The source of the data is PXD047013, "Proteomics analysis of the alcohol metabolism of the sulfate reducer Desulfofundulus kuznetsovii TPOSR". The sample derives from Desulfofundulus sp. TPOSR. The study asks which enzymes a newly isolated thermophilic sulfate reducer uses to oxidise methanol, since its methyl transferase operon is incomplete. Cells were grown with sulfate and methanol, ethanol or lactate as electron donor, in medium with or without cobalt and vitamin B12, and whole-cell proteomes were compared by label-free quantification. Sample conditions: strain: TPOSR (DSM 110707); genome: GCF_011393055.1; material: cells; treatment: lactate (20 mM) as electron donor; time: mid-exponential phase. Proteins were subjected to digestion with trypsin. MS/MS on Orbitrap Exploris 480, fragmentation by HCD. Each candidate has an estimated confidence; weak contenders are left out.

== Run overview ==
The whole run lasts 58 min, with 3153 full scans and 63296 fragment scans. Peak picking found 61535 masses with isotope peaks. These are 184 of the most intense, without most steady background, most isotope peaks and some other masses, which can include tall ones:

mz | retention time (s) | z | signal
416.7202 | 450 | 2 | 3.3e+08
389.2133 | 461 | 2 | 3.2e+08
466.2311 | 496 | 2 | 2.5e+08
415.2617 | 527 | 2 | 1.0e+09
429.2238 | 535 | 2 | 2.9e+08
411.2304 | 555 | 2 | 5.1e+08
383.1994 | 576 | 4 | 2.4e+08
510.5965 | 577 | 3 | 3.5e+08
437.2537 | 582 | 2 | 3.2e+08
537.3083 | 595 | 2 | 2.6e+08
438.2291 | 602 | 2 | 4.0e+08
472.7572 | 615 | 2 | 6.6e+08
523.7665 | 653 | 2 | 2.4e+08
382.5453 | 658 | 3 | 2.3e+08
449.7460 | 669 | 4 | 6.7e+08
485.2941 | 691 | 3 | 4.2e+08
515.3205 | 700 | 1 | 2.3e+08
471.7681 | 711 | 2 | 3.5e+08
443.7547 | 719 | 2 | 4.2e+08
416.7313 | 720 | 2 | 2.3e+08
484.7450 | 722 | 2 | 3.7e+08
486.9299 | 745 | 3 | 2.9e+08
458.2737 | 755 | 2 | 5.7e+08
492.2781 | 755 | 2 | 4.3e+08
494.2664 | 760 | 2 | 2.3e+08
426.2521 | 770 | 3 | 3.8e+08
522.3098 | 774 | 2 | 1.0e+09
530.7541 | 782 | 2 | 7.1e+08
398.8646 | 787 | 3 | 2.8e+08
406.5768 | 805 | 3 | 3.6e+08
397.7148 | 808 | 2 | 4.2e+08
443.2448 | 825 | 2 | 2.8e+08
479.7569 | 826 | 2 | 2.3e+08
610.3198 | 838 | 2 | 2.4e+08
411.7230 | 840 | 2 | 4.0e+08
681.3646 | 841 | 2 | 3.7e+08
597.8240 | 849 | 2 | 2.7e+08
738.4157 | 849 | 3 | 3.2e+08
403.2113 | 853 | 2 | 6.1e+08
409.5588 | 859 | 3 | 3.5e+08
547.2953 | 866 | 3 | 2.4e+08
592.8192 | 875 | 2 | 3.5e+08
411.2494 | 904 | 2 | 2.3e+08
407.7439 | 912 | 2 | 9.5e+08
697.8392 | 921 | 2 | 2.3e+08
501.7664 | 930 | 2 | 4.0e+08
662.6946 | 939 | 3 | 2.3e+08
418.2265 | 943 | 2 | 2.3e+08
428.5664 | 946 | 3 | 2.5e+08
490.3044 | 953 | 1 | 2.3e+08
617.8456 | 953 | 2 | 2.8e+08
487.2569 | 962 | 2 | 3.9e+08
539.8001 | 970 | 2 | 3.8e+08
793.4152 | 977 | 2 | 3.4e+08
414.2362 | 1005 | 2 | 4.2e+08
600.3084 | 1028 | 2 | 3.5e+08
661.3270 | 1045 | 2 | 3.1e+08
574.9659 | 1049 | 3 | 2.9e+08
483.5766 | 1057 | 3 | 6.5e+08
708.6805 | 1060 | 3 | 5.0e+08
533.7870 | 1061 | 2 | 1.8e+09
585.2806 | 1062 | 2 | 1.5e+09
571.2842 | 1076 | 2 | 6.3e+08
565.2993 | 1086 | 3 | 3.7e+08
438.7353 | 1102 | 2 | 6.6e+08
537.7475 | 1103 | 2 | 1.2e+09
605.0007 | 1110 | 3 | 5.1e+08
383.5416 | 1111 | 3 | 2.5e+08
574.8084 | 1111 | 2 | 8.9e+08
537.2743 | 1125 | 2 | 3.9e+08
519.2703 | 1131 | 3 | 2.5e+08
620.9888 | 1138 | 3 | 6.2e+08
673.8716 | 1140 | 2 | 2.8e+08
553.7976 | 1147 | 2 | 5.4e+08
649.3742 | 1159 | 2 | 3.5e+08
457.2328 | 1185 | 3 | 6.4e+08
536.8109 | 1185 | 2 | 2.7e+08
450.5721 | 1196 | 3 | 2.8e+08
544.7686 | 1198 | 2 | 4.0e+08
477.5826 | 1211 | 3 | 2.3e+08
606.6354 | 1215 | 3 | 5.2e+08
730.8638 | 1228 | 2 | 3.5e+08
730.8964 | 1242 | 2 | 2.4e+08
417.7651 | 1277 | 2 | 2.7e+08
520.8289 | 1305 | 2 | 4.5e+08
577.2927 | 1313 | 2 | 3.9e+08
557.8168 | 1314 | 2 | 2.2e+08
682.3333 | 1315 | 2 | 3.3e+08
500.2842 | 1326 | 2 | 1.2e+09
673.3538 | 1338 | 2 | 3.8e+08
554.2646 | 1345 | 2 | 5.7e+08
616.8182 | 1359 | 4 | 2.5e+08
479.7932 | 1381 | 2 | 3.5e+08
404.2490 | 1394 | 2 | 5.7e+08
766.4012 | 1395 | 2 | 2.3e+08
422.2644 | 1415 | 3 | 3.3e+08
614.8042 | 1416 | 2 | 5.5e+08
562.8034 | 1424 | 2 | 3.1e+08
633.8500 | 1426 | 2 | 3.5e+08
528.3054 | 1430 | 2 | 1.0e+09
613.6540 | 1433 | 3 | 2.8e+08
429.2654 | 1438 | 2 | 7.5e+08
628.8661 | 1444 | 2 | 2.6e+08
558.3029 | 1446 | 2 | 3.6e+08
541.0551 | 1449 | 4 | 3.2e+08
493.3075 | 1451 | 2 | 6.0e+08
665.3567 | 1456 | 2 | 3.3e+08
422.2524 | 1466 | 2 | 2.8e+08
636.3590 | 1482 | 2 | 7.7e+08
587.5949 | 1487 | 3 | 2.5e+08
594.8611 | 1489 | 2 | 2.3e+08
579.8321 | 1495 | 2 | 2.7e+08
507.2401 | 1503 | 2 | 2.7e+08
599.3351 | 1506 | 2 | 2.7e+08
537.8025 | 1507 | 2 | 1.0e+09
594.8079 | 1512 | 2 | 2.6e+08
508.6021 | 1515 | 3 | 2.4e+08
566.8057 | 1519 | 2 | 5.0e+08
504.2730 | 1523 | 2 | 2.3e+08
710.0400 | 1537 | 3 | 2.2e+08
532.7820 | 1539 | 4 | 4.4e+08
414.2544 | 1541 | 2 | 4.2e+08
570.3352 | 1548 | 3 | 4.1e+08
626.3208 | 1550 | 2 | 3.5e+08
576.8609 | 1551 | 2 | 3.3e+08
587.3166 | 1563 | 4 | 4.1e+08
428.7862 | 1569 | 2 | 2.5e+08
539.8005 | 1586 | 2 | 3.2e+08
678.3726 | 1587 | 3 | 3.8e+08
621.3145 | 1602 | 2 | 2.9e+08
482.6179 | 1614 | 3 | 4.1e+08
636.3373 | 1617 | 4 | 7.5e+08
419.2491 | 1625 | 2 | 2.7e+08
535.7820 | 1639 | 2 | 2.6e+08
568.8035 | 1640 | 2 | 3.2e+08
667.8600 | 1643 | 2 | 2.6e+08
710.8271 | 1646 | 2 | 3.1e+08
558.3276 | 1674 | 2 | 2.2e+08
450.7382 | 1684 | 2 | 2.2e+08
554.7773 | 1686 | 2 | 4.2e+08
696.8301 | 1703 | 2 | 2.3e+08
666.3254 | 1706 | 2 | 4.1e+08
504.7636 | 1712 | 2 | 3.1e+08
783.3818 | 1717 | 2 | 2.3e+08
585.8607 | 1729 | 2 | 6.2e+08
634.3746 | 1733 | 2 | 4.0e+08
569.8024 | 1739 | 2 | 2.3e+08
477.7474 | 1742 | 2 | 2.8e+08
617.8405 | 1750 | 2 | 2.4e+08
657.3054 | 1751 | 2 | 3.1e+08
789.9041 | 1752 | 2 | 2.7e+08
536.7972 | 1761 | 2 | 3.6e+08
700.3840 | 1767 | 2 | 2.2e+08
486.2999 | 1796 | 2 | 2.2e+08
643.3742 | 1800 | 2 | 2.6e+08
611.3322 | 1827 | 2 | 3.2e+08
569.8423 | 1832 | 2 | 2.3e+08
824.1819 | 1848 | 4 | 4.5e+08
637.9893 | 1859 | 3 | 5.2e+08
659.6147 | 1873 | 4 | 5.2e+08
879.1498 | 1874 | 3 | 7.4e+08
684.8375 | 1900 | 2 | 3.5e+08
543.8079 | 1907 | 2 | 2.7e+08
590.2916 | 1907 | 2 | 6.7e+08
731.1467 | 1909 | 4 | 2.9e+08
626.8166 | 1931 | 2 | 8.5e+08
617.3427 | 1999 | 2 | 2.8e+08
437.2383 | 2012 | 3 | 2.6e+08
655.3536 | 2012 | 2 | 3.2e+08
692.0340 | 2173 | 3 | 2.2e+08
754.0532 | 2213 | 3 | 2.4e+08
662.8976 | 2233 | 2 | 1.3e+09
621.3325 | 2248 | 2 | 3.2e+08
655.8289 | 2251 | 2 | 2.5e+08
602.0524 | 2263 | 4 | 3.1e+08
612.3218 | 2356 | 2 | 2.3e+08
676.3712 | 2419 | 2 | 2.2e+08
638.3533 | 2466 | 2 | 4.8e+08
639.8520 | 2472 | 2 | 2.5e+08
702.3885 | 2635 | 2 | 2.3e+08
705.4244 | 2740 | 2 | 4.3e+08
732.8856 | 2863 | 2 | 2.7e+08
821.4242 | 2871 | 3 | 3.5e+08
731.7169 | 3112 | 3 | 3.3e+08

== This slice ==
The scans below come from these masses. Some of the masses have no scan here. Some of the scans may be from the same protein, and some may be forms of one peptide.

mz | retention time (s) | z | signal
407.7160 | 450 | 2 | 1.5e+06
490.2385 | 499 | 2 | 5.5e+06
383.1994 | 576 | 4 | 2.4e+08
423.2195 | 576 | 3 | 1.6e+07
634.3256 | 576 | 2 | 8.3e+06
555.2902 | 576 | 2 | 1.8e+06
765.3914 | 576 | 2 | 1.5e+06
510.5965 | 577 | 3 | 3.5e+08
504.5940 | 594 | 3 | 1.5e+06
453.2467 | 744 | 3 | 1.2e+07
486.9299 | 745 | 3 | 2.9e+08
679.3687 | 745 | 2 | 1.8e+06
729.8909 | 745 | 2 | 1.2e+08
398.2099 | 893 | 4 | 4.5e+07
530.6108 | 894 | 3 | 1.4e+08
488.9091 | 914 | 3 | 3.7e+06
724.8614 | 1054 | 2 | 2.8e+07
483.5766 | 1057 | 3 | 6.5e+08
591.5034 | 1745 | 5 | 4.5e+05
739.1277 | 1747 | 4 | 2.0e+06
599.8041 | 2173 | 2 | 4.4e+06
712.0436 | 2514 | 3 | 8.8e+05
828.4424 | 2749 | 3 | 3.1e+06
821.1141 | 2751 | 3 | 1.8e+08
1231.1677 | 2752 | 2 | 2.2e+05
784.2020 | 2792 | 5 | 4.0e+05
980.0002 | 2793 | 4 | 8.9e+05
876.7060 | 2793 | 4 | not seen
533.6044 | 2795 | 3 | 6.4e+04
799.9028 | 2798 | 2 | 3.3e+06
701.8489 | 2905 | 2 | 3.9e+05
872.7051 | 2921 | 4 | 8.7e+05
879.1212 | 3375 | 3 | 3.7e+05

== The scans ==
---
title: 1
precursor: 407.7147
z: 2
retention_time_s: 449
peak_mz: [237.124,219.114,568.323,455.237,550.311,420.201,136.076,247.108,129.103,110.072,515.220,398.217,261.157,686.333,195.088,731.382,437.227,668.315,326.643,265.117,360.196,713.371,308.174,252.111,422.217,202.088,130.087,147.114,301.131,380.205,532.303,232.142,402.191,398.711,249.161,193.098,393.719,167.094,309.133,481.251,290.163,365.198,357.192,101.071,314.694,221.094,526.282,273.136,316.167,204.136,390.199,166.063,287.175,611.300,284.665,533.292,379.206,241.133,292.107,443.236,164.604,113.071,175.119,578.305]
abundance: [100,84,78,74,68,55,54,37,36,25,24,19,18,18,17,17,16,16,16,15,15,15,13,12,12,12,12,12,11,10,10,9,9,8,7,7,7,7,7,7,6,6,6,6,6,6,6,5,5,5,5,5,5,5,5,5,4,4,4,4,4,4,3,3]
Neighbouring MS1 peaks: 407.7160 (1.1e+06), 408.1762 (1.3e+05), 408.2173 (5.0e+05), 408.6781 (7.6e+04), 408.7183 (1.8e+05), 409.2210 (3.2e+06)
Candidate sequences: {"T[-18.0106]YIGHGGK": "likely"}
From: sulfate adenylyltransferase (SAMN02745219_03055, A0A1M6L4S9, Desulfofundulus thermosubterraneus), if the peptide is right
Peak annotations: 110.072 = imm. H; 129.103 = y1-18; 130.087 = y1-17; 136.076 = imm. Y; 147.114 = y1; 167.094 = int GH-28; 195.088 = int GH; 204.136 = y2; 219.114 = a2; 247.108 = b2; 252.111 = int GHG; 261.157 = y3; 284.665 = y6^2+; 308.174 = int IGH; 309.133 = int GHGG; 360.196 = b3; 380.205 = y4-18; 398.217 = y4; 398.711 = p-18^2+; 455.237 = y5; 568.323 = y6; 611.300 = b6; 668.315 = b7; 731.382 = y7

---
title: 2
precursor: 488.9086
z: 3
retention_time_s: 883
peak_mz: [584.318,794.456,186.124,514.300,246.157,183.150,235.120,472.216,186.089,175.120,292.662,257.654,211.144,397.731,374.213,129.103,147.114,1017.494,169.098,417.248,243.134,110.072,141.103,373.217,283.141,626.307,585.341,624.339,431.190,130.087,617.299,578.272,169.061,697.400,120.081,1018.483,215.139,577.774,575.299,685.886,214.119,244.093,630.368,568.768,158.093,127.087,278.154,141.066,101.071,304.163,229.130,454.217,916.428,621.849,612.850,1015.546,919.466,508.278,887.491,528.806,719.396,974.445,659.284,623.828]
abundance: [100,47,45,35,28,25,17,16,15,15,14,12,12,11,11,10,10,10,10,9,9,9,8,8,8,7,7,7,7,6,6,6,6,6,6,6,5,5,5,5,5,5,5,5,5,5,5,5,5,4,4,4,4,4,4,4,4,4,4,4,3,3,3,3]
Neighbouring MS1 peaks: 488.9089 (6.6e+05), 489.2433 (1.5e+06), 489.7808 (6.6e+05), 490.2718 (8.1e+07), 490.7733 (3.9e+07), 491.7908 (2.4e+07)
Candidate sequences: {"NVPHTGHEW[+15.9949]LMK": "possible", "NVPHTGH[+15.9949]EWLMK": "unlikely"}
The peaks do not settle the modification site.
From: sulfate adenylyltransferase (SAMN02745219_03055, A0A1M6L4S9, Desulfofundulus thermosubterraneus), if the peptide is right
Peak annotations for the first candidate: 110.072 = imm. H; 129.103 = y1-18; 130.087 = y1-17; 147.114 = y1; 186.124 = a2; 214.119 = b2; 278.154 = y2; 374.213 = y3-17; 568.768 = y9-18^2+; 575.299 = y4-18; 577.774 = y9^2+; 578.272 = y9^2+ isotope; 617.299 = y10-18^2+; 626.307 = y10^2+; 916.428 = y7; 1017.494 = y8

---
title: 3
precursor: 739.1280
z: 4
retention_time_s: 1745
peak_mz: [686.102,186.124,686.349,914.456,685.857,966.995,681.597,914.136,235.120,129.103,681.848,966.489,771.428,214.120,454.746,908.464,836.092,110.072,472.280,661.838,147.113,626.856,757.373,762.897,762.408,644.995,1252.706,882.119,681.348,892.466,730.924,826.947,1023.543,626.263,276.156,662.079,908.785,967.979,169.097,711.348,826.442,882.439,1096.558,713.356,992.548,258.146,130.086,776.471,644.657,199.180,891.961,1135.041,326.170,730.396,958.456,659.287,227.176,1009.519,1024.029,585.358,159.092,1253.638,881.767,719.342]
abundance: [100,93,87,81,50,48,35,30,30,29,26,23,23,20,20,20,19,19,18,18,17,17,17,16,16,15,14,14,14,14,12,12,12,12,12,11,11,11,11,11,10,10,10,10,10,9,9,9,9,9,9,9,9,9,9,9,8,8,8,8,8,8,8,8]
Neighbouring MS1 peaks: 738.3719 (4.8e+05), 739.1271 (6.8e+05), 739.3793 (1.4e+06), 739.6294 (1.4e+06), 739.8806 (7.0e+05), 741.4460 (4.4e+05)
Candidate sequences: {"NVPHTGHEWLMKGAWLSTHGELPVEK": "confident"}
From: sulfate adenylyltransferase (SAMN02745219_03055, A0A1M6L4S9, Desulfofundulus thermosubterraneus)
Peak annotations: 110.072 = imm. H; 129.103 = y1-18; 130.086 = y1-17; 147.113 = y1; 159.092 = imm. W; 186.124 = a2; 214.120 = b2; 258.146 = y2-18; 276.156 = y2; 326.170 = int PVE; 454.746 = y8^2+; 472.280 = y4; 585.358 = y5; 659.287 = int PHTGHE; 762.408 = y14^2+; 771.428 = y7; 826.442 = y15^2+; 826.947 = y15^2+ isotope; 836.092 = y22^3+; 881.767 = y23^3+; 891.961 = y16^2+; 892.466 = y16^2+ isotope; 914.136 = y24^3+; 1009.519 = y9; 1096.558 = y10; 1253.638 = y22^2+

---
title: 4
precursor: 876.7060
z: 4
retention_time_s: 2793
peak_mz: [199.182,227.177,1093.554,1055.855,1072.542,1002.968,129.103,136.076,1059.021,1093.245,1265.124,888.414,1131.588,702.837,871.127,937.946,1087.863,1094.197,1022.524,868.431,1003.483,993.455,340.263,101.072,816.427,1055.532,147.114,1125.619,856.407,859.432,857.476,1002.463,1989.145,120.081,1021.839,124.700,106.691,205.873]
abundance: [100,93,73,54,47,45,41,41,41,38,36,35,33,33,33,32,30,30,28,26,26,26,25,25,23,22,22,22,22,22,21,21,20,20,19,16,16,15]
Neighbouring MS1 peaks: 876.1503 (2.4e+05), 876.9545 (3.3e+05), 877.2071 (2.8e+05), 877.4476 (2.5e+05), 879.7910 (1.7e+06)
Candidate sequences: {"LLLTYQDKPMAILEVEEIFTYDKQEM[+15.9949]AQK": "probable"}
From: sulfate adenylyltransferase (SAMN02745219_03055, A0A1M6L4S9, Desulfofundulus thermosubterraneus)
Peak annotations: 101.072 = imm. Q; 120.081 = imm. F; 129.103 = y1-18; 136.076 = imm. Y; 147.114 = y1; 199.182 = a2; 227.177 = b2; 340.263 = b3; 702.837 = y11^2+; 888.414 = y14^2+; 937.946 = y15^2+; 993.455 = y8; 1002.463 = y16^2+; 1002.968 = y16^2+ isotope; 1021.839 = y25^3+; 1055.532 = y26^3+; 1059.021 = y17^2+; 1265.124 = y21^2+

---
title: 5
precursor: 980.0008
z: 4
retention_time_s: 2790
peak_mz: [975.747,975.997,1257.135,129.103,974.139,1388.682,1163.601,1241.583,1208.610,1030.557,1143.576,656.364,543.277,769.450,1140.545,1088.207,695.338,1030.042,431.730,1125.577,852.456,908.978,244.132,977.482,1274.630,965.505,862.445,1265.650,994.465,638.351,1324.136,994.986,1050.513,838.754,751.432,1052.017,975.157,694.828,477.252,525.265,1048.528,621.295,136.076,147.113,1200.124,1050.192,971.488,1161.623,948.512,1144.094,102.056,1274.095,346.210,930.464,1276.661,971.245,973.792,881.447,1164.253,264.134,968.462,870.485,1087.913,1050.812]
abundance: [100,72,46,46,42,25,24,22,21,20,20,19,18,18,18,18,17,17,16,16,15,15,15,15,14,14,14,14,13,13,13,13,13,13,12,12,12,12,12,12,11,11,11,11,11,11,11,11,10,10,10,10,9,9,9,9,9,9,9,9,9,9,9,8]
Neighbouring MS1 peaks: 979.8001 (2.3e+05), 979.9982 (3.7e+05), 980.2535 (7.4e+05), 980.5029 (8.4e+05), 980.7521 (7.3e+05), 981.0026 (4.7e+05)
Candidate sequences: {"EGDKLLLTYQDKPMAILEVEEIFTYDKQEMAQK": "confident"}
From: sulfate adenylyltransferase (SAMN02745219_03055, A0A1M6L4S9, Desulfofundulus thermosubterraneus)
Peak annotations: 102.056 = a1; 129.103 = y1-18; 136.076 = imm. Y; 147.113 = y1; 244.132 = int DK; 346.210 = y3; 431.730 = y7^2+; 477.252 = y4; 525.265 = b5-18; 543.277 = b5; 621.295 = y10^2+; 638.351 = b6-18; 656.364 = b6; 694.828 = y11^2+; 751.432 = b7-18; 769.450 = b7; 862.445 = y7; 870.485 = b8; 908.978 = b16^2+; 965.505 = b17^2+; 975.747 = p-17^4+; 975.997 = p-17^4+ isotope; 977.482 = y8; 994.465 = y16^2+; 1030.042 = b18^2+; 1050.192 = y26^3+; 1125.577 = y28^3+; 1140.545 = y9; 1144.094 = b20^2+; 1161.623 = b10; 1200.124 = b21-17^2+; 1208.610 = b21^2+; 1241.583 = y10; 1257.135 = y21^2+; 1276.661 = b11

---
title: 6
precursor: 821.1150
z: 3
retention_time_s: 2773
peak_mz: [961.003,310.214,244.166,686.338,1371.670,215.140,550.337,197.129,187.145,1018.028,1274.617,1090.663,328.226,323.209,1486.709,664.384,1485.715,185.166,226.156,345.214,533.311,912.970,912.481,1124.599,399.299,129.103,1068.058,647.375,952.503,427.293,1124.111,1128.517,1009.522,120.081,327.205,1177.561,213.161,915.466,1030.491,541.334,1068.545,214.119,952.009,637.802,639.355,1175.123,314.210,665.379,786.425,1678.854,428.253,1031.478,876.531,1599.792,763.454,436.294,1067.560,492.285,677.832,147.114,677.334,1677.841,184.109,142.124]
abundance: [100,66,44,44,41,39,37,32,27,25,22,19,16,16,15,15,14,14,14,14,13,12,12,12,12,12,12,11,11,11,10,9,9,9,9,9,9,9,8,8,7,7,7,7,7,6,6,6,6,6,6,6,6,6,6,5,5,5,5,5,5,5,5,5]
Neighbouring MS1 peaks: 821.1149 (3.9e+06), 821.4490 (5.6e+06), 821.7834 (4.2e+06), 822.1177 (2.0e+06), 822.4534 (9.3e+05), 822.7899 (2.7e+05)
Candidate sequences: {"ITLVNPPKINPPFDEFFFTPK": "confident"}
From: sulfate adenylyltransferase (SAMN02745219_03055, A0A1M6L4S9, Desulfofundulus thermosubterraneus)
Peak annotations: 120.081 = imm. F; 129.103 = y1-18; 147.114 = y1; 185.166 = int LV-28; 187.145 = a2; 197.129 = b2-18; 213.161 = int LV; 214.119 = int VN; 215.140 = b2; 226.156 = y2-18; 244.166 = y2; 310.214 = b3-18; 314.210 = int TLV; 323.209 = int PPK; 327.205 = y3-18; 328.226 = b3; 345.214 = y3; 399.299 = a4; 427.293 = b4; 428.253 = int TLVN; 436.294 = int PPKI; 492.285 = y4; 541.334 = b5; 550.337 = int PPKIN; 639.355 = y5; 677.334 = y11-18^2+; 677.832 = y11-17^2+; 686.338 = y11^2+; 786.425 = y6; 912.481 = y15^2+; 915.466 = y7; 952.009 = y16-18^2+; 952.503 = y16-18^2+ isotope; 961.003 = y16^2+; 1009.522 = y17-17^2+; 1018.028 = y17^2+; 1030.491 = y8; 1067.560 = y18^2+; 1068.058 = y18^2+ isotope; 1090.663 = b10; 1124.111 = y19^2+; 1177.561 = y9; 1274.617 = y10; 1371.670 = y11; 1485.715 = y12; 1486.709 = y12 isotope

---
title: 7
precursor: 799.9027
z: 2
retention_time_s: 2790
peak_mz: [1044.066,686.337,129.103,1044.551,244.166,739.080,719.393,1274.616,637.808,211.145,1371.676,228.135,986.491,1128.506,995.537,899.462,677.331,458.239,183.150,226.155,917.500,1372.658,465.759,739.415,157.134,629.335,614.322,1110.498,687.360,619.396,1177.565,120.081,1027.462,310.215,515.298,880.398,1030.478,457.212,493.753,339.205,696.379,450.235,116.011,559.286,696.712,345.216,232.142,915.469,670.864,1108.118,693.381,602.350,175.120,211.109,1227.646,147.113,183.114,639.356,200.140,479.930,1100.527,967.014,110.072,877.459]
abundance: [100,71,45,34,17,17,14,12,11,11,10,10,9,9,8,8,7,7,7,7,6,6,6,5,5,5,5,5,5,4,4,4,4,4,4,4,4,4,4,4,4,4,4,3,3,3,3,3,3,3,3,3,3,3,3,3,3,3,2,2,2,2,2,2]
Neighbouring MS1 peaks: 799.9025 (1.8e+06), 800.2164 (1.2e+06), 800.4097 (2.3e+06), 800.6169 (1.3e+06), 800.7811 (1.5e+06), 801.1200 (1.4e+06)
Relative to scan 6, the neutral mass is about 862.53 Da lighter. The peaks in common include that scan's y3, y5, y7, y8, y9, y10, y11 and y11^2+. Moved by the same mass: that scan's b10 to 228.135 (b2 here).
Candidate sequences: {"INPPFDEFFFTPK": "confident"}
From: sulfate adenylyltransferase (SAMN02745219_03055, A0A1M6L4S9, Desulfofundulus thermosubterraneus)
Peak annotations: 120.081 = imm. F; 129.103 = y1-18; 147.113 = y1; 200.140 = a2; 211.109 = b2-17; 226.155 = y2-18; 228.135 = b2; 244.166 = y2; 345.216 = y3; 457.212 = int PPFD; 458.239 = y7^2+; 637.808 = y10^2+; 639.356 = y5; 677.331 = y11-18^2+; 686.337 = y11^2+; 915.469 = y7; 1030.478 = y8; 1177.565 = y9; 1274.616 = y10; 1371.676 = y11

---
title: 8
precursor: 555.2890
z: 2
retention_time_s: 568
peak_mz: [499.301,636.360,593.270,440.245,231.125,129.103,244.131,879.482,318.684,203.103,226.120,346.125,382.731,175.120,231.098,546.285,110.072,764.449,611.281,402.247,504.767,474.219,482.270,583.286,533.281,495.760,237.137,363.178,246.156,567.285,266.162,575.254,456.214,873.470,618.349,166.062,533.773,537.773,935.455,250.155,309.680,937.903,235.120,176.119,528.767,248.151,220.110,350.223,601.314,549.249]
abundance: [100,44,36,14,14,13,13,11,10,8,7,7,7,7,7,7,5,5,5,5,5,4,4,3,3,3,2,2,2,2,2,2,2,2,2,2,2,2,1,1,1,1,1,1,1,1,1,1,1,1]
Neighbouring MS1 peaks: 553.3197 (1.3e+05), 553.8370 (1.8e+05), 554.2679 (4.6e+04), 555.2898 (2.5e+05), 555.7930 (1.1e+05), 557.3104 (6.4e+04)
Candidate sequences: {"TEDKHPGVAR": "confident"}
From: sulfate adenylyltransferase (SAMN02745219_03055, A0A1M6L4S9, Desulfofundulus thermosubterraneus)
Peak annotations: 110.072 = imm. H; 175.120 = y1; 203.103 = a2; 231.098 = b2; 235.120 = int HP; 244.131 = int DK; 246.156 = y2; 250.155 = y5^2+; 266.162 = int KH; 318.684 = y6^2+; 346.125 = b3; 382.731 = y7^2+; 402.247 = y4; 440.245 = y8^2+; 456.214 = b4-18; 474.219 = b4; 482.270 = y5-17; 495.760 = y9-18^2+; 499.301 = y5; 504.767 = y9^2+; 546.285 = p-18^2+; 583.286 = a5; 593.270 = b5-18; 611.281 = b5; 636.360 = y6; 764.449 = y7; 879.482 = y8; 935.455 = b9

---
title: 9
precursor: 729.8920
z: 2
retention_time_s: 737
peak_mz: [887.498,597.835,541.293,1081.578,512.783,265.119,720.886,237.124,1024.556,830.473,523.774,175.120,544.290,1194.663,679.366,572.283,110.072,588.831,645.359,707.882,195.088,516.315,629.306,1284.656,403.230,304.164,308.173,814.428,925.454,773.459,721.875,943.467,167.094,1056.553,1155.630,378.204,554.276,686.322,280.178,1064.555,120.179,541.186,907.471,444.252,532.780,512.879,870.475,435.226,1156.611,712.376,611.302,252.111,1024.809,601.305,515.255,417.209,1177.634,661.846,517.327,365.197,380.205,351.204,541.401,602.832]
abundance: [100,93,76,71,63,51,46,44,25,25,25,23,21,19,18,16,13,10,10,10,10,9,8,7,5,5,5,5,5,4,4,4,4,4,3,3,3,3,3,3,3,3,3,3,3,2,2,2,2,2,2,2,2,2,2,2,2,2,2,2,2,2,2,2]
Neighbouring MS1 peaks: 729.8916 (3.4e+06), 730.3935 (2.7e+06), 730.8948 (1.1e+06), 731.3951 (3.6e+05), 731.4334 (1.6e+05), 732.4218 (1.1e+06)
Candidate sequences: {"TYIGHGGKEIVER": "confident"}
From: sulfate adenylyltransferase (SAMN02745219_03055, A0A1M6L4S9, Desulfofundulus thermosubterraneus)
Peak annotations: 110.072 = imm. H; 167.094 = int GH-28; 175.120 = y1; 195.088 = int GH; 237.124 = a2; 252.111 = int GHG; 265.119 = b2; 304.164 = y2; 308.173 = int IGH; 365.197 = int IGHG; 378.204 = b3; 380.205 = int HGGK; 403.230 = y3; 435.226 = b4; 444.252 = y8^2+; 512.783 = y9^2+; 516.315 = y4; 532.780 = y10-17^2+; 541.293 = y10^2+; 544.290 = a5; 554.276 = b5-18; 572.283 = b5; 588.831 = y11-18^2+; 597.835 = y11^2+; 611.302 = b6-18; 629.306 = b6; 645.359 = y5; 679.366 = y12^2+; 686.322 = b7; 720.886 = p-18^2+; 773.459 = y6; 814.428 = b8; 830.473 = y7; 870.475 = y8-17; 887.498 = y8; 925.454 = b9-18; 943.467 = b9; 1024.556 = y9; 1056.553 = b10; 1064.555 = y10-17; 1081.578 = y10; 1155.630 = b11; 1177.634 = y11-17; 1194.663 = y11; 1284.656 = b12

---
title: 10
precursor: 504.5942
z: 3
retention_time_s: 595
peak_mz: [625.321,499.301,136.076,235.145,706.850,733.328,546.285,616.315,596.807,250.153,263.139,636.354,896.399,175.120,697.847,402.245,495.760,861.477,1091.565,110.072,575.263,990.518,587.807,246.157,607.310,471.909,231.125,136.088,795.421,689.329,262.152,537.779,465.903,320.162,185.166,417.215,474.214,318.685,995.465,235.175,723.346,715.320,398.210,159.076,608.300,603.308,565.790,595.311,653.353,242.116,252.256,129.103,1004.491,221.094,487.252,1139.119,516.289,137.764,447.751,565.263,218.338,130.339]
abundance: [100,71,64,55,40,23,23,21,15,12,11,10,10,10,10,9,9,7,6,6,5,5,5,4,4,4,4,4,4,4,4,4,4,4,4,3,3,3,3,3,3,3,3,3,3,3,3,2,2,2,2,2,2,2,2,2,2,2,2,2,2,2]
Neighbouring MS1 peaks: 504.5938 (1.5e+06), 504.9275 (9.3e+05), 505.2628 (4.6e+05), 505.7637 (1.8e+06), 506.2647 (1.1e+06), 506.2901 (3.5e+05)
Compared with scan 8, this peptide measures about 402.20 Da heavier. Recurring here: scan 8's y1, y2, y4, y5, y5^2+, y6 and y6^2+.
Candidate sequences: {"VYGTTED[-18.0106]KHPGVAR": "likely", "VYGTTE[-18.0106]DKHPGVAR": "unlikely"}
The peaks do not settle the modification site.
From: sulfate adenylyltransferase (SAMN02745219_03055, A0A1M6L4S9, Desulfofundulus thermosubterraneus)
Peak annotations for the first candidate: 110.072 = imm. H; 136.076 = imm. Y; 159.076 = int GT; 175.120 = y1; 221.094 = int YG; 235.145 = a2; 246.157 = y2; 250.153 = y5^2+; 263.139 = b2; 318.685 = y6^2+; 320.162 = b3; 398.210 = y11^3+; 402.245 = y4; 417.215 = y12^3+; 487.252 = y9-17^2+; 495.760 = y9^2+; 499.301 = y5; 546.285 = y10^2+; 587.807 = y11-18^2+; 596.807 = y11^2+; 616.315 = y12-18^2+; 625.321 = y12^2+; 636.354 = y6; 697.847 = y13-18^2+; 706.850 = y13^2+; 861.477 = y8; 990.518 = y9; 995.465 = b9-18; 1091.565 = y10

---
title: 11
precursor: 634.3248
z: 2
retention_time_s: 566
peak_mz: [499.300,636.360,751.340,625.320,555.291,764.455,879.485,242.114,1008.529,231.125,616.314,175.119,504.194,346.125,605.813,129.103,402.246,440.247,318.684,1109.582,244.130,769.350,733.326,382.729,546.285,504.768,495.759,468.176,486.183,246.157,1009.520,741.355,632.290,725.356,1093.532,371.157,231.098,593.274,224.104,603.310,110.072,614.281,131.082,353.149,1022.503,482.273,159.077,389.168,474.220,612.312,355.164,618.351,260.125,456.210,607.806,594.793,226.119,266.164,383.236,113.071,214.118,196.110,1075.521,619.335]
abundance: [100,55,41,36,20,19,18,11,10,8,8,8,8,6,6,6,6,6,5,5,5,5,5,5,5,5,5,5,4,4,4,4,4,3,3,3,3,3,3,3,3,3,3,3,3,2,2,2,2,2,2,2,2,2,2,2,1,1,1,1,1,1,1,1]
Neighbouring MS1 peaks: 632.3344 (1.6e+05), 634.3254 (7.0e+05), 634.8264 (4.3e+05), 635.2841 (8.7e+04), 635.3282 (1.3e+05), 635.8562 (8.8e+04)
Relative to scan 8, the neutral mass is about 158.07 Da heavier. The two peak together, so the shorter may have broken off the longer in the ion source. The peaks in common include that scan's y5, y6, y6^2+, y7, y7^2+, y8, y8^2+ and y9^2+. Shifted by that mass: scan 8's b2 to 389.168 (b4 here), b3 to 504.194 (b5 here), b4 to 632.290 (b6 here), b5 to 769.350 (b7 here), b9 to 1093.532 (b11 here).
Candidate sequences: {"GTTEDKHPGVAR": "confident"}
From: sulfate adenylyltransferase (SAMN02745219_03055, A0A1M6L4S9, Desulfofundulus thermosubterraneus)
Peak annotations: 110.072 = imm. H; 131.082 = a2; 159.077 = b2; 175.119 = y1; 231.098 = int TE; 242.114 = b3-18; 244.130 = int DK; 246.157 = y2; 260.125 = b3; 266.164 = int KH; 318.684 = y6^2+; 346.125 = int TED; 371.157 = b4-18; 382.729 = y7^2+; 389.168 = b4; 402.246 = y4; 440.247 = y8^2+; 474.220 = int TEDK; 482.273 = y5-17; 486.183 = b5-18; 495.759 = y9-18^2+; 499.300 = y5; 504.194 = b5; 504.768 = y9^2+; 546.285 = y10-18^2+; 555.291 = y10^2+; 605.813 = y11^2+; 614.281 = b6-18; 619.335 = y6-17; 625.320 = p-18^2+; 632.290 = b6; 636.360 = y6; 741.355 = a7; 751.340 = b7-18; 764.455 = y7; 769.350 = b7; 879.485 = y8; 1008.529 = y9; 1022.503 = b10; 1075.521 = b11-18; 1093.532 = b11; 1109.582 = y10

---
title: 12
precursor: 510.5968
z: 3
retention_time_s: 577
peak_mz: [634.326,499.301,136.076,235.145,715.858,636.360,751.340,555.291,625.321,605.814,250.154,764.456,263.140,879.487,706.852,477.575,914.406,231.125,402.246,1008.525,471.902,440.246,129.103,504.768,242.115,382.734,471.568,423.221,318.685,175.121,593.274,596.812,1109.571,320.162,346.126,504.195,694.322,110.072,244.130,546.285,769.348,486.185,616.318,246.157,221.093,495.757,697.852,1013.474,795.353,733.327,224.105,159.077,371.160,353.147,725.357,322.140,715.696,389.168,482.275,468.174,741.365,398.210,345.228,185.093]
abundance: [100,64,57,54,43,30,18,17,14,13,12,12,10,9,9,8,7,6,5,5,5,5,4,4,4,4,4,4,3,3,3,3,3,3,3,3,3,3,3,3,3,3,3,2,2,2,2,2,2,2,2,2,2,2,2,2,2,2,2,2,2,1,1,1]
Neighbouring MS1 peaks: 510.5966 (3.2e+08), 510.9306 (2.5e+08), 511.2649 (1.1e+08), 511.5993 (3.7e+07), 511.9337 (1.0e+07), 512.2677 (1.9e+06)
Against scan 11, this peptide measures about 262.13 Da heavier. The two peak together, so the shorter may have broken off the longer in the ion source. The peaks in common include that scan's y7^2+, y8, y8^2+, y9, y9^2+, y10, y10^2+ and y11^2+.
Candidate sequences: {"VYGTTEDKHPGVAR": "confident"}
From: sulfate adenylyltransferase (SAMN02745219_03055, A0A1M6L4S9, Desulfofundulus thermosubterraneus)
Peak annotations: 110.072 = imm. H; 136.076 = imm. Y; 159.077 = int GT; 175.121 = y1; 221.093 = int YG; 235.145 = a2; 244.130 = int DK; 246.157 = y2; 250.154 = y5^2+; 263.140 = b2; 318.685 = y6^2+; 320.162 = b3; 322.140 = int YGT; 345.228 = y3; 346.126 = int TED; 382.734 = y7^2+; 389.168 = int GTTE; 402.246 = y4; 423.221 = y12^3+; 440.246 = y8^2+; 477.575 = y13^3+; 482.275 = y5-17; 495.757 = y9-18^2+; 499.301 = y5; 504.768 = y9^2+; 546.285 = y10-18^2+; 555.291 = y10^2+; 596.812 = y11-18^2+; 605.814 = y11^2+; 625.321 = y12-18^2+; 634.326 = y12^2+; 636.360 = y6; 706.852 = y13-18^2+; 715.858 = y13^2+; 764.456 = y7; 879.487 = y8; 1008.525 = y9; 1013.474 = b9-18; 1109.571 = y10

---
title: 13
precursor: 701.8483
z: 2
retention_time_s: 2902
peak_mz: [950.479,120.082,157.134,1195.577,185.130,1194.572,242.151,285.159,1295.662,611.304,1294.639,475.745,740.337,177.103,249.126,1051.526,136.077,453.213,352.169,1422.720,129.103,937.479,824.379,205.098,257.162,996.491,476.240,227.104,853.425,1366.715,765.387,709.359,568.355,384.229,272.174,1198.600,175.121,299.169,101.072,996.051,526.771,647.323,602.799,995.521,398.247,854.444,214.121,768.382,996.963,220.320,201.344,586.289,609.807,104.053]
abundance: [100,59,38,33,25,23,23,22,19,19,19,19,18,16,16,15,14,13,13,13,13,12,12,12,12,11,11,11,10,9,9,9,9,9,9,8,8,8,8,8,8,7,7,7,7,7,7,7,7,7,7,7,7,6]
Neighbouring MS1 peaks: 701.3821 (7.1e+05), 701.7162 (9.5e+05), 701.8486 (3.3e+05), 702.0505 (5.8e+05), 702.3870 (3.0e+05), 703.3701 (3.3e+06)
Candidate sequences: {"GFFTPLEGFMTR": "confident"}
From: sulfate adenylyltransferase (SAMN02745219_03055, A0A1M6L4S9, Desulfofundulus thermosubterraneus)
Peak annotations: 104.053 = imm. M; 120.082 = imm. F; 175.121 = y1; 177.103 = a2; 205.098 = b2; 249.126 = int FT; 352.169 = b3; 453.213 = b4; 475.745 = y8^2+; 611.304 = y5; 740.337 = y6; 853.425 = y7; 950.479 = y8; 996.491 = b9; 1051.526 = y9; 1198.600 = y10

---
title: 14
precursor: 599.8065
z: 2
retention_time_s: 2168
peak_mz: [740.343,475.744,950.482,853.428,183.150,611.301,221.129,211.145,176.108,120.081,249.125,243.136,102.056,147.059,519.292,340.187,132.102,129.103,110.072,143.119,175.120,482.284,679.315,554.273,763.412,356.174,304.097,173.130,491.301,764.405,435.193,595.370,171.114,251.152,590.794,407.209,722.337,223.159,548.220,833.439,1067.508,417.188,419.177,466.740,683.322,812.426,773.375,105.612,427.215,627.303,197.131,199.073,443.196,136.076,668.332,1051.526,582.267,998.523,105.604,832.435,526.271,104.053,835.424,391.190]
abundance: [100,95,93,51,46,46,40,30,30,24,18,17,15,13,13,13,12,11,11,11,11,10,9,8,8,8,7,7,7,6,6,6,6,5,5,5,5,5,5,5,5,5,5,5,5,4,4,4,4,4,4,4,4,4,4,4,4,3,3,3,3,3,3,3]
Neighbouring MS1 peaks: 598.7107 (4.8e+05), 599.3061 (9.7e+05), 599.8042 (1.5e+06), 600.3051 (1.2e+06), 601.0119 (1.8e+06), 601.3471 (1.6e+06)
Relative to scan 13, this peptide measures about 204.08 Da lighter. Recurring here: scan 13's y1, y5, y6, y7, y8, y8^2+ and y9. Moved by the same mass: that scan's b4 to 249.125 (b2 here).
Candidate sequences: {"FTPLEGFMTR": "probable"}
From: sulfate adenylyltransferase (SAMN02745219_03055, A0A1M6L4S9, Desulfofundulus thermosubterraneus)
Peak annotations: 102.056 = imm. E; 104.053 = imm. M; 120.081 = imm. F; 175.120 = y1; 183.150 = int PL-28; 211.145 = int PL; 221.129 = a2; 243.136 = int LE; 249.125 = b2; 340.187 = int PLE; 407.209 = y3; 427.215 = y7^2+; 466.740 = y8-18^2+; 475.744 = y8^2+; 526.271 = y9^2+; 554.273 = y4; 590.794 = p-18^2+; 611.301 = y5; 722.337 = y6-18; 740.343 = y6; 835.424 = y7-18; 853.428 = y7; 950.482 = y8; 1051.526 = y9

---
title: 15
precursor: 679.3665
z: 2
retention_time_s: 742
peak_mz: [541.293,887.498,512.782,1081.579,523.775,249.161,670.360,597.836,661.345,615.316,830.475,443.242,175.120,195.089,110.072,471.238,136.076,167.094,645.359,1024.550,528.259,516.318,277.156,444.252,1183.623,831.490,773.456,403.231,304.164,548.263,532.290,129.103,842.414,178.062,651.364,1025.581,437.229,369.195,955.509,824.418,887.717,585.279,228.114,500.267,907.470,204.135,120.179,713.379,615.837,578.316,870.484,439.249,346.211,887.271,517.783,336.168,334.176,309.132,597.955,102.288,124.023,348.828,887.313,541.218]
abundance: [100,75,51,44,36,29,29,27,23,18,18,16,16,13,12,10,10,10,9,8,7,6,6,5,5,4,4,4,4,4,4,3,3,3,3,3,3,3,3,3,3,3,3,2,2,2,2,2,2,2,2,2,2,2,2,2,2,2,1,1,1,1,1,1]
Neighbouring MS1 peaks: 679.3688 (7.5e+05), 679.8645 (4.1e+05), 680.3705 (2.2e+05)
Relative to scan 9, this peptide measures about 101.05 Da lighter. The two peak together, so the shorter may have broken off the longer in the ion source. The peaks in common include scan 9's y7, y8, y8^2+, y9, y9^2+, y10, y10^2+ and y11^2+. Shifted by that mass: scan 9's b3 to 277.156 (b2 here), b4 to 334.176 (b3 here), b5 to 471.238 (b4 here), b6 to 528.259 (b5 here), b7 to 585.279 (b6 here).
Candidate sequences: {"YIGHGGKEIVER": "confident"}
From: sulfate adenylyltransferase (SAMN02745219_03055, A0A1M6L4S9, Desulfofundulus thermosubterraneus)
Peak annotations: 110.072 = imm. H; 136.076 = imm. Y; 167.094 = int GH-28; 175.120 = y1; 195.089 = int GH; 249.161 = a2; 277.156 = b2; 304.164 = y2; 309.132 = int GHGG; 334.176 = b3; 403.231 = y3; 443.242 = a4; 444.252 = y8^2+; 471.238 = b4; 500.267 = a5; 512.782 = y9^2+; 516.318 = y4; 528.259 = b5; 532.290 = y10-18^2+; 541.293 = y10^2+; 585.279 = b6; 597.836 = y11^2+; 645.359 = y5; 670.360 = p-18^2+; 713.379 = b7; 773.456 = y6; 824.418 = b8-18; 830.475 = y7; 842.414 = b8; 870.484 = y8-17; 887.498 = y8; 955.509 = b9; 1024.550 = y9; 1081.579 = y10; 1183.623 = b11

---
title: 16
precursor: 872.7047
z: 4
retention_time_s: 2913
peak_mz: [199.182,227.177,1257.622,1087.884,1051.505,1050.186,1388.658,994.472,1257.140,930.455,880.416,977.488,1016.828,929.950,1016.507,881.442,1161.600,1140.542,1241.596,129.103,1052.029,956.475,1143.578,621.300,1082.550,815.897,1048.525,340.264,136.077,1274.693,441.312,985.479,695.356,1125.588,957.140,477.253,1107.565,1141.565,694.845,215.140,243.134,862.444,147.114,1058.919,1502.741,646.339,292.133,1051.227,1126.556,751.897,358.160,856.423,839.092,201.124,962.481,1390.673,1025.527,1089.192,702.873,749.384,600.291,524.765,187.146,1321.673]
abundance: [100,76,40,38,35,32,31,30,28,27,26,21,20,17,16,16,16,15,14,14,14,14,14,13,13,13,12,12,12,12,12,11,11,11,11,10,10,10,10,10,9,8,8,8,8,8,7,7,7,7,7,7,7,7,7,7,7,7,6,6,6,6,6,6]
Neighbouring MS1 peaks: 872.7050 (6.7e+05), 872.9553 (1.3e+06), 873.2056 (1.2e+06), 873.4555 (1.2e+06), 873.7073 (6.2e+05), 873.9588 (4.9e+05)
Against scan 4, the neutral mass is about 16.01 Da lighter. Recurring here: scan 4's b2, b3 and y1. Shifted by that mass, divided by the ion's charge: that scan's y11^2+ to 694.845, y14^2+ to 880.416, y15^2+ to 929.950, y16^2+ to 994.472, y21^2+ to 1257.140.
Candidate sequences: {"LLLTYQDKPMAILEVEEIFTYDKQEMAQK": "confident"}
From: sulfate adenylyltransferase (SAMN02745219_03055, A0A1M6L4S9, Desulfofundulus thermosubterraneus)
Peak annotations: 129.103 = y1-18; 136.077 = imm. Y; 147.114 = y1; 187.146 = int LT-28; 199.182 = a2; 215.140 = int LT; 227.177 = b2; 243.134 = int LE; 292.133 = int YQ; 340.264 = b3; 441.312 = b4; 477.253 = y4; 621.300 = y10^2+; 694.845 = y11^2+; 815.897 = y13^2+; 862.444 = y7; 880.416 = y14^2+; 929.950 = y15^2+; 930.455 = y15^2+ isotope; 977.488 = y8; 985.479 = y16-18^2+; 994.472 = y16^2+; 1016.507 = y25^3+; 1050.186 = y26^3+; 1087.884 = y27^3+; 1107.565 = y18^2+; 1125.588 = y28^3+; 1140.542 = y9; 1241.596 = y10; 1257.140 = y21^2+; 1274.693 = b11; 1388.658 = y11

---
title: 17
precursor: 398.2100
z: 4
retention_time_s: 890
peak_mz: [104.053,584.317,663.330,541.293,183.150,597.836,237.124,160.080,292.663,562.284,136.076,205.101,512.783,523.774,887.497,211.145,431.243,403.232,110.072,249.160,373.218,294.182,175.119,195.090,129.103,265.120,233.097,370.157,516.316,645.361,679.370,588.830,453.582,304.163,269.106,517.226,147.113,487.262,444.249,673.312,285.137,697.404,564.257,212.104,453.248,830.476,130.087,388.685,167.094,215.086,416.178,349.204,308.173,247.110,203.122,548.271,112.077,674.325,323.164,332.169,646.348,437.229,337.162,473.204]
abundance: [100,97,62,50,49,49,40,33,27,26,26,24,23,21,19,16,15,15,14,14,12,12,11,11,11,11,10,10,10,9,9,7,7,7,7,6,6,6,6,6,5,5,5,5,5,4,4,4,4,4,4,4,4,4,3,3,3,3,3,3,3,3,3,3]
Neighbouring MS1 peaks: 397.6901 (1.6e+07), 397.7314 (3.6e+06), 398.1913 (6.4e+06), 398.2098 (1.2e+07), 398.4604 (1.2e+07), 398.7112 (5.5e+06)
Compared with scan 9, this peptide measures about 131.04 Da heavier. Shared peaks include scan 9's y5, y7, y8, y8^2+, y9^2+, y10^2+, y11^2+ and y12^2+.
Candidate sequences: {"MTYIGHGGKEIVER": "confident"}
From: sulfate adenylyltransferase (SAMN02745219_03055, A0A1M6L4S9, Desulfofundulus thermosubterraneus)
Peak annotations: 104.053 = imm. M; 110.072 = imm. H; 136.076 = imm. Y; 167.094 = int GH-28; 175.119 = y1; 195.090 = int GH; 205.101 = a2; 215.086 = b2-18; 233.097 = b2; 237.124 = int TY-28; 247.110 = int TY-18; 265.120 = int TY; 304.163 = y2; 308.173 = int IGH; 403.232 = y3; 444.249 = y8^2+; 453.248 = y12^3+; 453.582 = y12^3+ isotope; 512.783 = y9^2+; 516.316 = y4; 541.293 = y10^2+; 588.830 = y11-18^2+; 597.836 = y11^2+; 645.361 = y5; 679.370 = y12^2+; 830.476 = y7; 887.497 = y8

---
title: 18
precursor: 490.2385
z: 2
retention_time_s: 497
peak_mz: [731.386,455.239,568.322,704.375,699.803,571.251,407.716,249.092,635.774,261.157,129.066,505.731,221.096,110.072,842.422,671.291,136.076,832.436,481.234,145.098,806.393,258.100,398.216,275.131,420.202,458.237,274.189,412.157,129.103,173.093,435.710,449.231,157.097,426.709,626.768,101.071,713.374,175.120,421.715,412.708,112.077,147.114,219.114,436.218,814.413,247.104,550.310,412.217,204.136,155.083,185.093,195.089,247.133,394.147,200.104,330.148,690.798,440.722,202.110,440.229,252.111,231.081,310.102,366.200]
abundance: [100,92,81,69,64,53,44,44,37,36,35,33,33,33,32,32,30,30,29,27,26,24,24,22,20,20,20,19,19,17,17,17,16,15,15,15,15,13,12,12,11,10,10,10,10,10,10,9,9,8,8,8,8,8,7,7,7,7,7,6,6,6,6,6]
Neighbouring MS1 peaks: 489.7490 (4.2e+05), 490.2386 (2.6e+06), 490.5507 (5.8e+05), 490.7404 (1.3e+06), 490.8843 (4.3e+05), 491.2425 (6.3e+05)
Candidate sequences: {"M[+15.9949]TYIGHGGK": "confident"}
From: sulfate adenylyltransferase (SAMN02745219_03055, A0A1M6L4S9, Desulfofundulus thermosubterraneus)
Peak annotations: 110.072 = imm. H; 129.103 = y1-18; 136.076 = imm. Y; 147.114 = y1; 185.093 = b2-64; 195.089 = int GH; 204.136 = y2; 221.096 = a2; 231.081 = b2-18; 249.092 = b2; 252.111 = int GHG; 261.157 = y3; 366.200 = y7^2+; 394.147 = b3-18; 398.216 = y4; 407.716 = y8-18^2+; 412.157 = b3; 455.239 = y5; 458.237 = p-64^2+; 481.234 = p-18^2+; 568.322 = y6; 731.386 = y7; 832.436 = y8

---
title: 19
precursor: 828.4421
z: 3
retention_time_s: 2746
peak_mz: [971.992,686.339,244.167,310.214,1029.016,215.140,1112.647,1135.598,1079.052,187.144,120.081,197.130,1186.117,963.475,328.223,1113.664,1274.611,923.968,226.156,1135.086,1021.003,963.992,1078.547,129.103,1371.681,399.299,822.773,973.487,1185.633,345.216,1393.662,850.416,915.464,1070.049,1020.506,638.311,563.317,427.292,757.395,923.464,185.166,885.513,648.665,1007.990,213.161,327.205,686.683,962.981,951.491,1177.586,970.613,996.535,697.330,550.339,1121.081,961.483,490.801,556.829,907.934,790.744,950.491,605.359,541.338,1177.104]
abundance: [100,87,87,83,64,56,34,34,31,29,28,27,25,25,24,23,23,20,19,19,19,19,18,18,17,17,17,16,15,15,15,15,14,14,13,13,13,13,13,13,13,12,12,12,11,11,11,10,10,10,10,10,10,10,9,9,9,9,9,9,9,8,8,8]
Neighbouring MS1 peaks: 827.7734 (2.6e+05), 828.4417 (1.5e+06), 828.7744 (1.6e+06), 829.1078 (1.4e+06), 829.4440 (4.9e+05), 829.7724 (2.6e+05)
Candidate sequences: no confident match

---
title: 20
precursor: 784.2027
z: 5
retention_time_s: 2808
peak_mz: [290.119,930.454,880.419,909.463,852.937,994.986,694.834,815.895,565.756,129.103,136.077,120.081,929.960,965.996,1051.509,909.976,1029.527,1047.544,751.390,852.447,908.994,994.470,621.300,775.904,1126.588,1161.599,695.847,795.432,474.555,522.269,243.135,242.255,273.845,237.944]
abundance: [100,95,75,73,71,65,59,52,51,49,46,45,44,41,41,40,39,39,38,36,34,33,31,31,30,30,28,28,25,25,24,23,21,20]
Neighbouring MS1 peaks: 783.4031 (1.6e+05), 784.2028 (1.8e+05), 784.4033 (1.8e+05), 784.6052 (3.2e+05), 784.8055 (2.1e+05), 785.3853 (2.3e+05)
Same neutral mass as scan 5, at another charge and at about the same time. Recurring here: that scan's b10, b16^2+, y10^2+, y11^2+ and y16^2+.
Candidate sequences: {"EGDKLLLTYQDKPMAILEVEEIFTYDKQEMAQK": "probable"}
From: sulfate adenylyltransferase (SAMN02745219_03055, A0A1M6L4S9, Desulfofundulus thermosubterraneus)
Peak annotations: 120.081 = imm. F; 129.103 = y1-18; 136.077 = imm. Y; 621.300 = y10^2+; 694.834 = y11^2+; 751.390 = b13^2+; 815.895 = y13^2+; 852.447 = b15^2+; 880.419 = y14^2+; 908.994 = b16^2+; 929.960 = y15^2+; 930.454 = y15^2+ isotope; 994.470 = y16^2+; 1161.599 = b10

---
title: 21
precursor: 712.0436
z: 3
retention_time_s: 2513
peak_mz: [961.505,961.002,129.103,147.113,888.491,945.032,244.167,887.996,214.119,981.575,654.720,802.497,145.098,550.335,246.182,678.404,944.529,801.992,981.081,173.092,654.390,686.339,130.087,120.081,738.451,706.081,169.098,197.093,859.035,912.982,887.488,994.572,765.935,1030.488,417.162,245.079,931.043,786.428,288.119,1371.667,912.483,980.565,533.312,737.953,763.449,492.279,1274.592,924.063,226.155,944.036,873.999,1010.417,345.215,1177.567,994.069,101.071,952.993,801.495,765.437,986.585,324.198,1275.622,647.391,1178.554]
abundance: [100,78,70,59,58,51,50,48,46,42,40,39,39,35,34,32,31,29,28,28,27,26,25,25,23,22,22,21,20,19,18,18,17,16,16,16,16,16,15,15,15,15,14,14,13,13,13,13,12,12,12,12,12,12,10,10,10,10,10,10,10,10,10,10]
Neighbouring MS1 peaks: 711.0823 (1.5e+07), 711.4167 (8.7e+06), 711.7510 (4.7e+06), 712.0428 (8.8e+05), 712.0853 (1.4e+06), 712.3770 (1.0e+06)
Against scan 6, the neutral mass is about 327.21 Da lighter. The peaks in common include scan 6's y4, y6, y8, y9, y11, y11^2+, y15^2+ and y16^2+. Moved by the same mass: scan 6's b5 to 214.119 (b2 here), b10 to 763.449 (b7 here).
Candidate sequences: {"VNPPKINPPFDEFFFTPK": "confident"}
From: sulfate adenylyltransferase (SAMN02745219_03055, A0A1M6L4S9, Desulfofundulus thermosubterraneus)
Peak annotations: 120.081 = imm. F; 129.103 = y1-18; 130.087 = y1-17; 147.113 = y1; 197.093 = b2-17; 214.119 = b2; 226.155 = y2-18; 244.167 = y2; 345.215 = y3; 492.279 = y4; 550.335 = int PPKIN; 647.391 = int PPKINP; 686.339 = y11^2+; 763.449 = b7; 786.428 = y6; 912.483 = y15^2+; 912.982 = y15^2+ isotope; 961.002 = y16^2+; 961.505 = y16^2+ isotope; 1030.488 = y8; 1177.567 = y9; 1371.667 = y11

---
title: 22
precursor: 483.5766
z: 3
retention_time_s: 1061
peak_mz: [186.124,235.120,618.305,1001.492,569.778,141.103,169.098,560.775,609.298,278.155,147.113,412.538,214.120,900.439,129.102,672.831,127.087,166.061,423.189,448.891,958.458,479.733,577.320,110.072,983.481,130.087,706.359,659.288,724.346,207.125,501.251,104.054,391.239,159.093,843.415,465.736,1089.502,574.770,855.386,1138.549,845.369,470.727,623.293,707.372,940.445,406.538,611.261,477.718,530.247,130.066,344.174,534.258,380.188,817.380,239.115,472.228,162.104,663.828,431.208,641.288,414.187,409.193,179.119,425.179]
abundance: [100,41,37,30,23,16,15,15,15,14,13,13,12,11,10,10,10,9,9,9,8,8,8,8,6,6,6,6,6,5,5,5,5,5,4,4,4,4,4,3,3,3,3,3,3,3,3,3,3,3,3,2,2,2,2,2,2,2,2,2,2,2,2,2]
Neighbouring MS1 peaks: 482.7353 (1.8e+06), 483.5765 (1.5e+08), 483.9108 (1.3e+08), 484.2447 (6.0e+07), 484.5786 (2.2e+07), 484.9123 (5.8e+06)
Compared with scan 3, the neutral mass is about 1504.77 Da lighter. Shared peaks include scan 3's b2 and y1. Shifted by that mass, divided by the ion's charge: that scan's y22^2+ to 501.251 (y8^2+ here), y24^3+ to 412.538 (y10^3+ here).
Candidate sequences: {"NVPHTGHEWLMK": "confident"}
From: sulfate adenylyltransferase (SAMN02745219_03055, A0A1M6L4S9, Desulfofundulus thermosubterraneus)
Peak annotations: 104.054 = imm. M; 110.072 = imm. H; 129.102 = y1-18; 130.087 = y1-17; 147.113 = y1; 159.093 = imm. W; 186.124 = a2; 207.125 = int PH-28; 214.120 = b2; 235.120 = int PH; 239.115 = int HT; 278.155 = y2; 380.188 = y9^3+; 391.239 = y3; 412.538 = y10^3+; 425.179 = int TGHE; 431.208 = b4-17; 501.251 = y8^2+; 530.247 = int PHTGH; 560.775 = y9-18^2+; 569.778 = y9^2+; 577.320 = y4; 609.298 = y10-18^2+; 618.305 = y10^2+; 659.288 = int PHTGHE; 706.359 = y5; 843.415 = y6; 900.439 = y7; 983.481 = y8-18; 1001.492 = y8; 1138.549 = y9

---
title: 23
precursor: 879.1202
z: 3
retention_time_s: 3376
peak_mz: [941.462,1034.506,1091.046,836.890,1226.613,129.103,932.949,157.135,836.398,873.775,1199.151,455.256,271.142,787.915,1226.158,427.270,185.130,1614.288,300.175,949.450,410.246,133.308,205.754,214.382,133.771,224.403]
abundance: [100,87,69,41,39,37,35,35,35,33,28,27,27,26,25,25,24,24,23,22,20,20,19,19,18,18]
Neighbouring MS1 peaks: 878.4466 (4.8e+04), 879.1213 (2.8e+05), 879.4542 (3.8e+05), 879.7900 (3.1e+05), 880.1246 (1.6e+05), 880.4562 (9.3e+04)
Candidate sequences: {"LANGVLWPIPIVFDISTEEINEK, carrying a calcium ion in place of two protons (+37.947 Da) at an undetermined site": "possible"}
From: sulfate adenylyltransferase (SAMN02745219_03055, A0A1M6L4S9, Desulfofundulus thermosubterraneus), if the peptide is right
Peak annotations: 129.103 = y1-18; 157.135 = a2; 185.130 = b2; 271.142 = int NGV; 427.270 = a5; 455.256 = b5; 836.398 = y14^2+; 932.949 = y16-17^2+; 941.462 = y16^2+; 949.450 = y8; 1034.506 = y17^2+; 1091.046 = y18^2+

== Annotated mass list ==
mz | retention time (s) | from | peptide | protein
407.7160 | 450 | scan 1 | T[-18.0106]YIGHGGK (uncertain) | sulfate adenylyltransferase (A0A1M6L4S9), if the peptide is right
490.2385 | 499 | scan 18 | M[+15.9949]TYIGHGGK | sulfate adenylyltransferase (A0A1M6L4S9)
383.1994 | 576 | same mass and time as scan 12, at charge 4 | VYGTTEDKHPGVAR | sulfate adenylyltransferase (A0A1M6L4S9)
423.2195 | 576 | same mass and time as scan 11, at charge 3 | GTTEDKHPGVAR | sulfate adenylyltransferase (A0A1M6L4S9)
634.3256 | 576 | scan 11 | GTTEDKHPGVAR | sulfate adenylyltransferase (A0A1M6L4S9)
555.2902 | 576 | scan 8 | TEDKHPGVAR | sulfate adenylyltransferase (A0A1M6L4S9)
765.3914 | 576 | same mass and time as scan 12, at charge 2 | VYGTTEDKHPGVAR | sulfate adenylyltransferase (A0A1M6L4S9)
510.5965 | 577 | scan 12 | VYGTTEDKHPGVAR | sulfate adenylyltransferase (A0A1M6L4S9)
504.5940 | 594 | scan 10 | VYGTTED[-18.0106]KHPGVAR (site uncertain) | sulfate adenylyltransferase (A0A1M6L4S9)
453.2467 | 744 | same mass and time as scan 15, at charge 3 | YIGHGGKEIVER | sulfate adenylyltransferase (A0A1M6L4S9)
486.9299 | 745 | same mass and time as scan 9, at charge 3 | TYIGHGGKEIVER | sulfate adenylyltransferase (A0A1M6L4S9)
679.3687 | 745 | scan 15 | YIGHGGKEIVER | sulfate adenylyltransferase (A0A1M6L4S9)
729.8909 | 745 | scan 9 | TYIGHGGKEIVER | sulfate adenylyltransferase (A0A1M6L4S9)
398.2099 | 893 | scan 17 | MTYIGHGGKEIVER | sulfate adenylyltransferase (A0A1M6L4S9)
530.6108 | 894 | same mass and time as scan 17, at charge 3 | MTYIGHGGKEIVER | sulfate adenylyltransferase (A0A1M6L4S9)
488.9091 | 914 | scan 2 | NVPHTGHEW[+15.9949]LMK (uncertain) | sulfate adenylyltransferase (A0A1M6L4S9), if the peptide is right
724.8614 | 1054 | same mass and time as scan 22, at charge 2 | NVPHTGHEWLMK | sulfate adenylyltransferase (A0A1M6L4S9)
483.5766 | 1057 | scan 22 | NVPHTGHEWLMK | sulfate adenylyltransferase (A0A1M6L4S9)
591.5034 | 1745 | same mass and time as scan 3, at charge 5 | NVPHTGHEWLMKGAWLSTHGELPVEK | sulfate adenylyltransferase (A0A1M6L4S9)
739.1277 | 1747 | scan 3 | NVPHTGHEWLMKGAWLSTHGELPVEK | sulfate adenylyltransferase (A0A1M6L4S9)
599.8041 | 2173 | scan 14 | FTPLEGFMTR | sulfate adenylyltransferase (A0A1M6L4S9)
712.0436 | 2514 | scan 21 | VNPPKINPPFDEFFFTPK | sulfate adenylyltransferase (A0A1M6L4S9)
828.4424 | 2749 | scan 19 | unknown | -
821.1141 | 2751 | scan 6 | ITLVNPPKINPPFDEFFFTPK | sulfate adenylyltransferase (A0A1M6L4S9)
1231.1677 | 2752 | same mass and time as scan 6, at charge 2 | ITLVNPPKINPPFDEFFFTPK | sulfate adenylyltransferase (A0A1M6L4S9)
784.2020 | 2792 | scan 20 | EGDKLLLTYQDKPMAILEVEEIFTYDKQEMAQK | sulfate adenylyltransferase (A0A1M6L4S9)
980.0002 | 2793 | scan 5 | EGDKLLLTYQDKPMAILEVEEIFTYDKQEMAQK | sulfate adenylyltransferase (A0A1M6L4S9)
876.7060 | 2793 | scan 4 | LLLTYQDKPMAILEVEEIFTYDKQEM[+15.9949]AQK | sulfate adenylyltransferase (A0A1M6L4S9)
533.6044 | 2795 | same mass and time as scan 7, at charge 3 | INPPFDEFFFTPK | sulfate adenylyltransferase (A0A1M6L4S9)
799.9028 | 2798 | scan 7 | INPPFDEFFFTPK | sulfate adenylyltransferase (A0A1M6L4S9)
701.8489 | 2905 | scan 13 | GFFTPLEGFMTR | sulfate adenylyltransferase (A0A1M6L4S9)
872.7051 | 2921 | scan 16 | LLLTYQDKPMAILEVEEIFTYDKQEMAQK | sulfate adenylyltransferase (A0A1M6L4S9)
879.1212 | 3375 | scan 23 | LANGVLWPIPIVFDISTEEINEK + a calcium ion in place of two protons (+37.947 Da) (site open) (only a guess) | sulfate adenylyltransferase (A0A1M6L4S9), if the peptide is right

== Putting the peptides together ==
- Scans 3, 4, 5, 6, 7, 8, 9, 10, 11, 12, 13, 14, 15, 16, 17, 18, 20, 21 and 22: 16 peptides of sulfate adenylyltransferase (SAMN02745219_03055, A0A1M6L4S9, Desulfofundulus thermosubterraneus). These scans cover residues 1-14, 47-58, 96-142, 155-175 and 196-221 of its 420 residues. Scans 1, 2 and 23 may belong here too.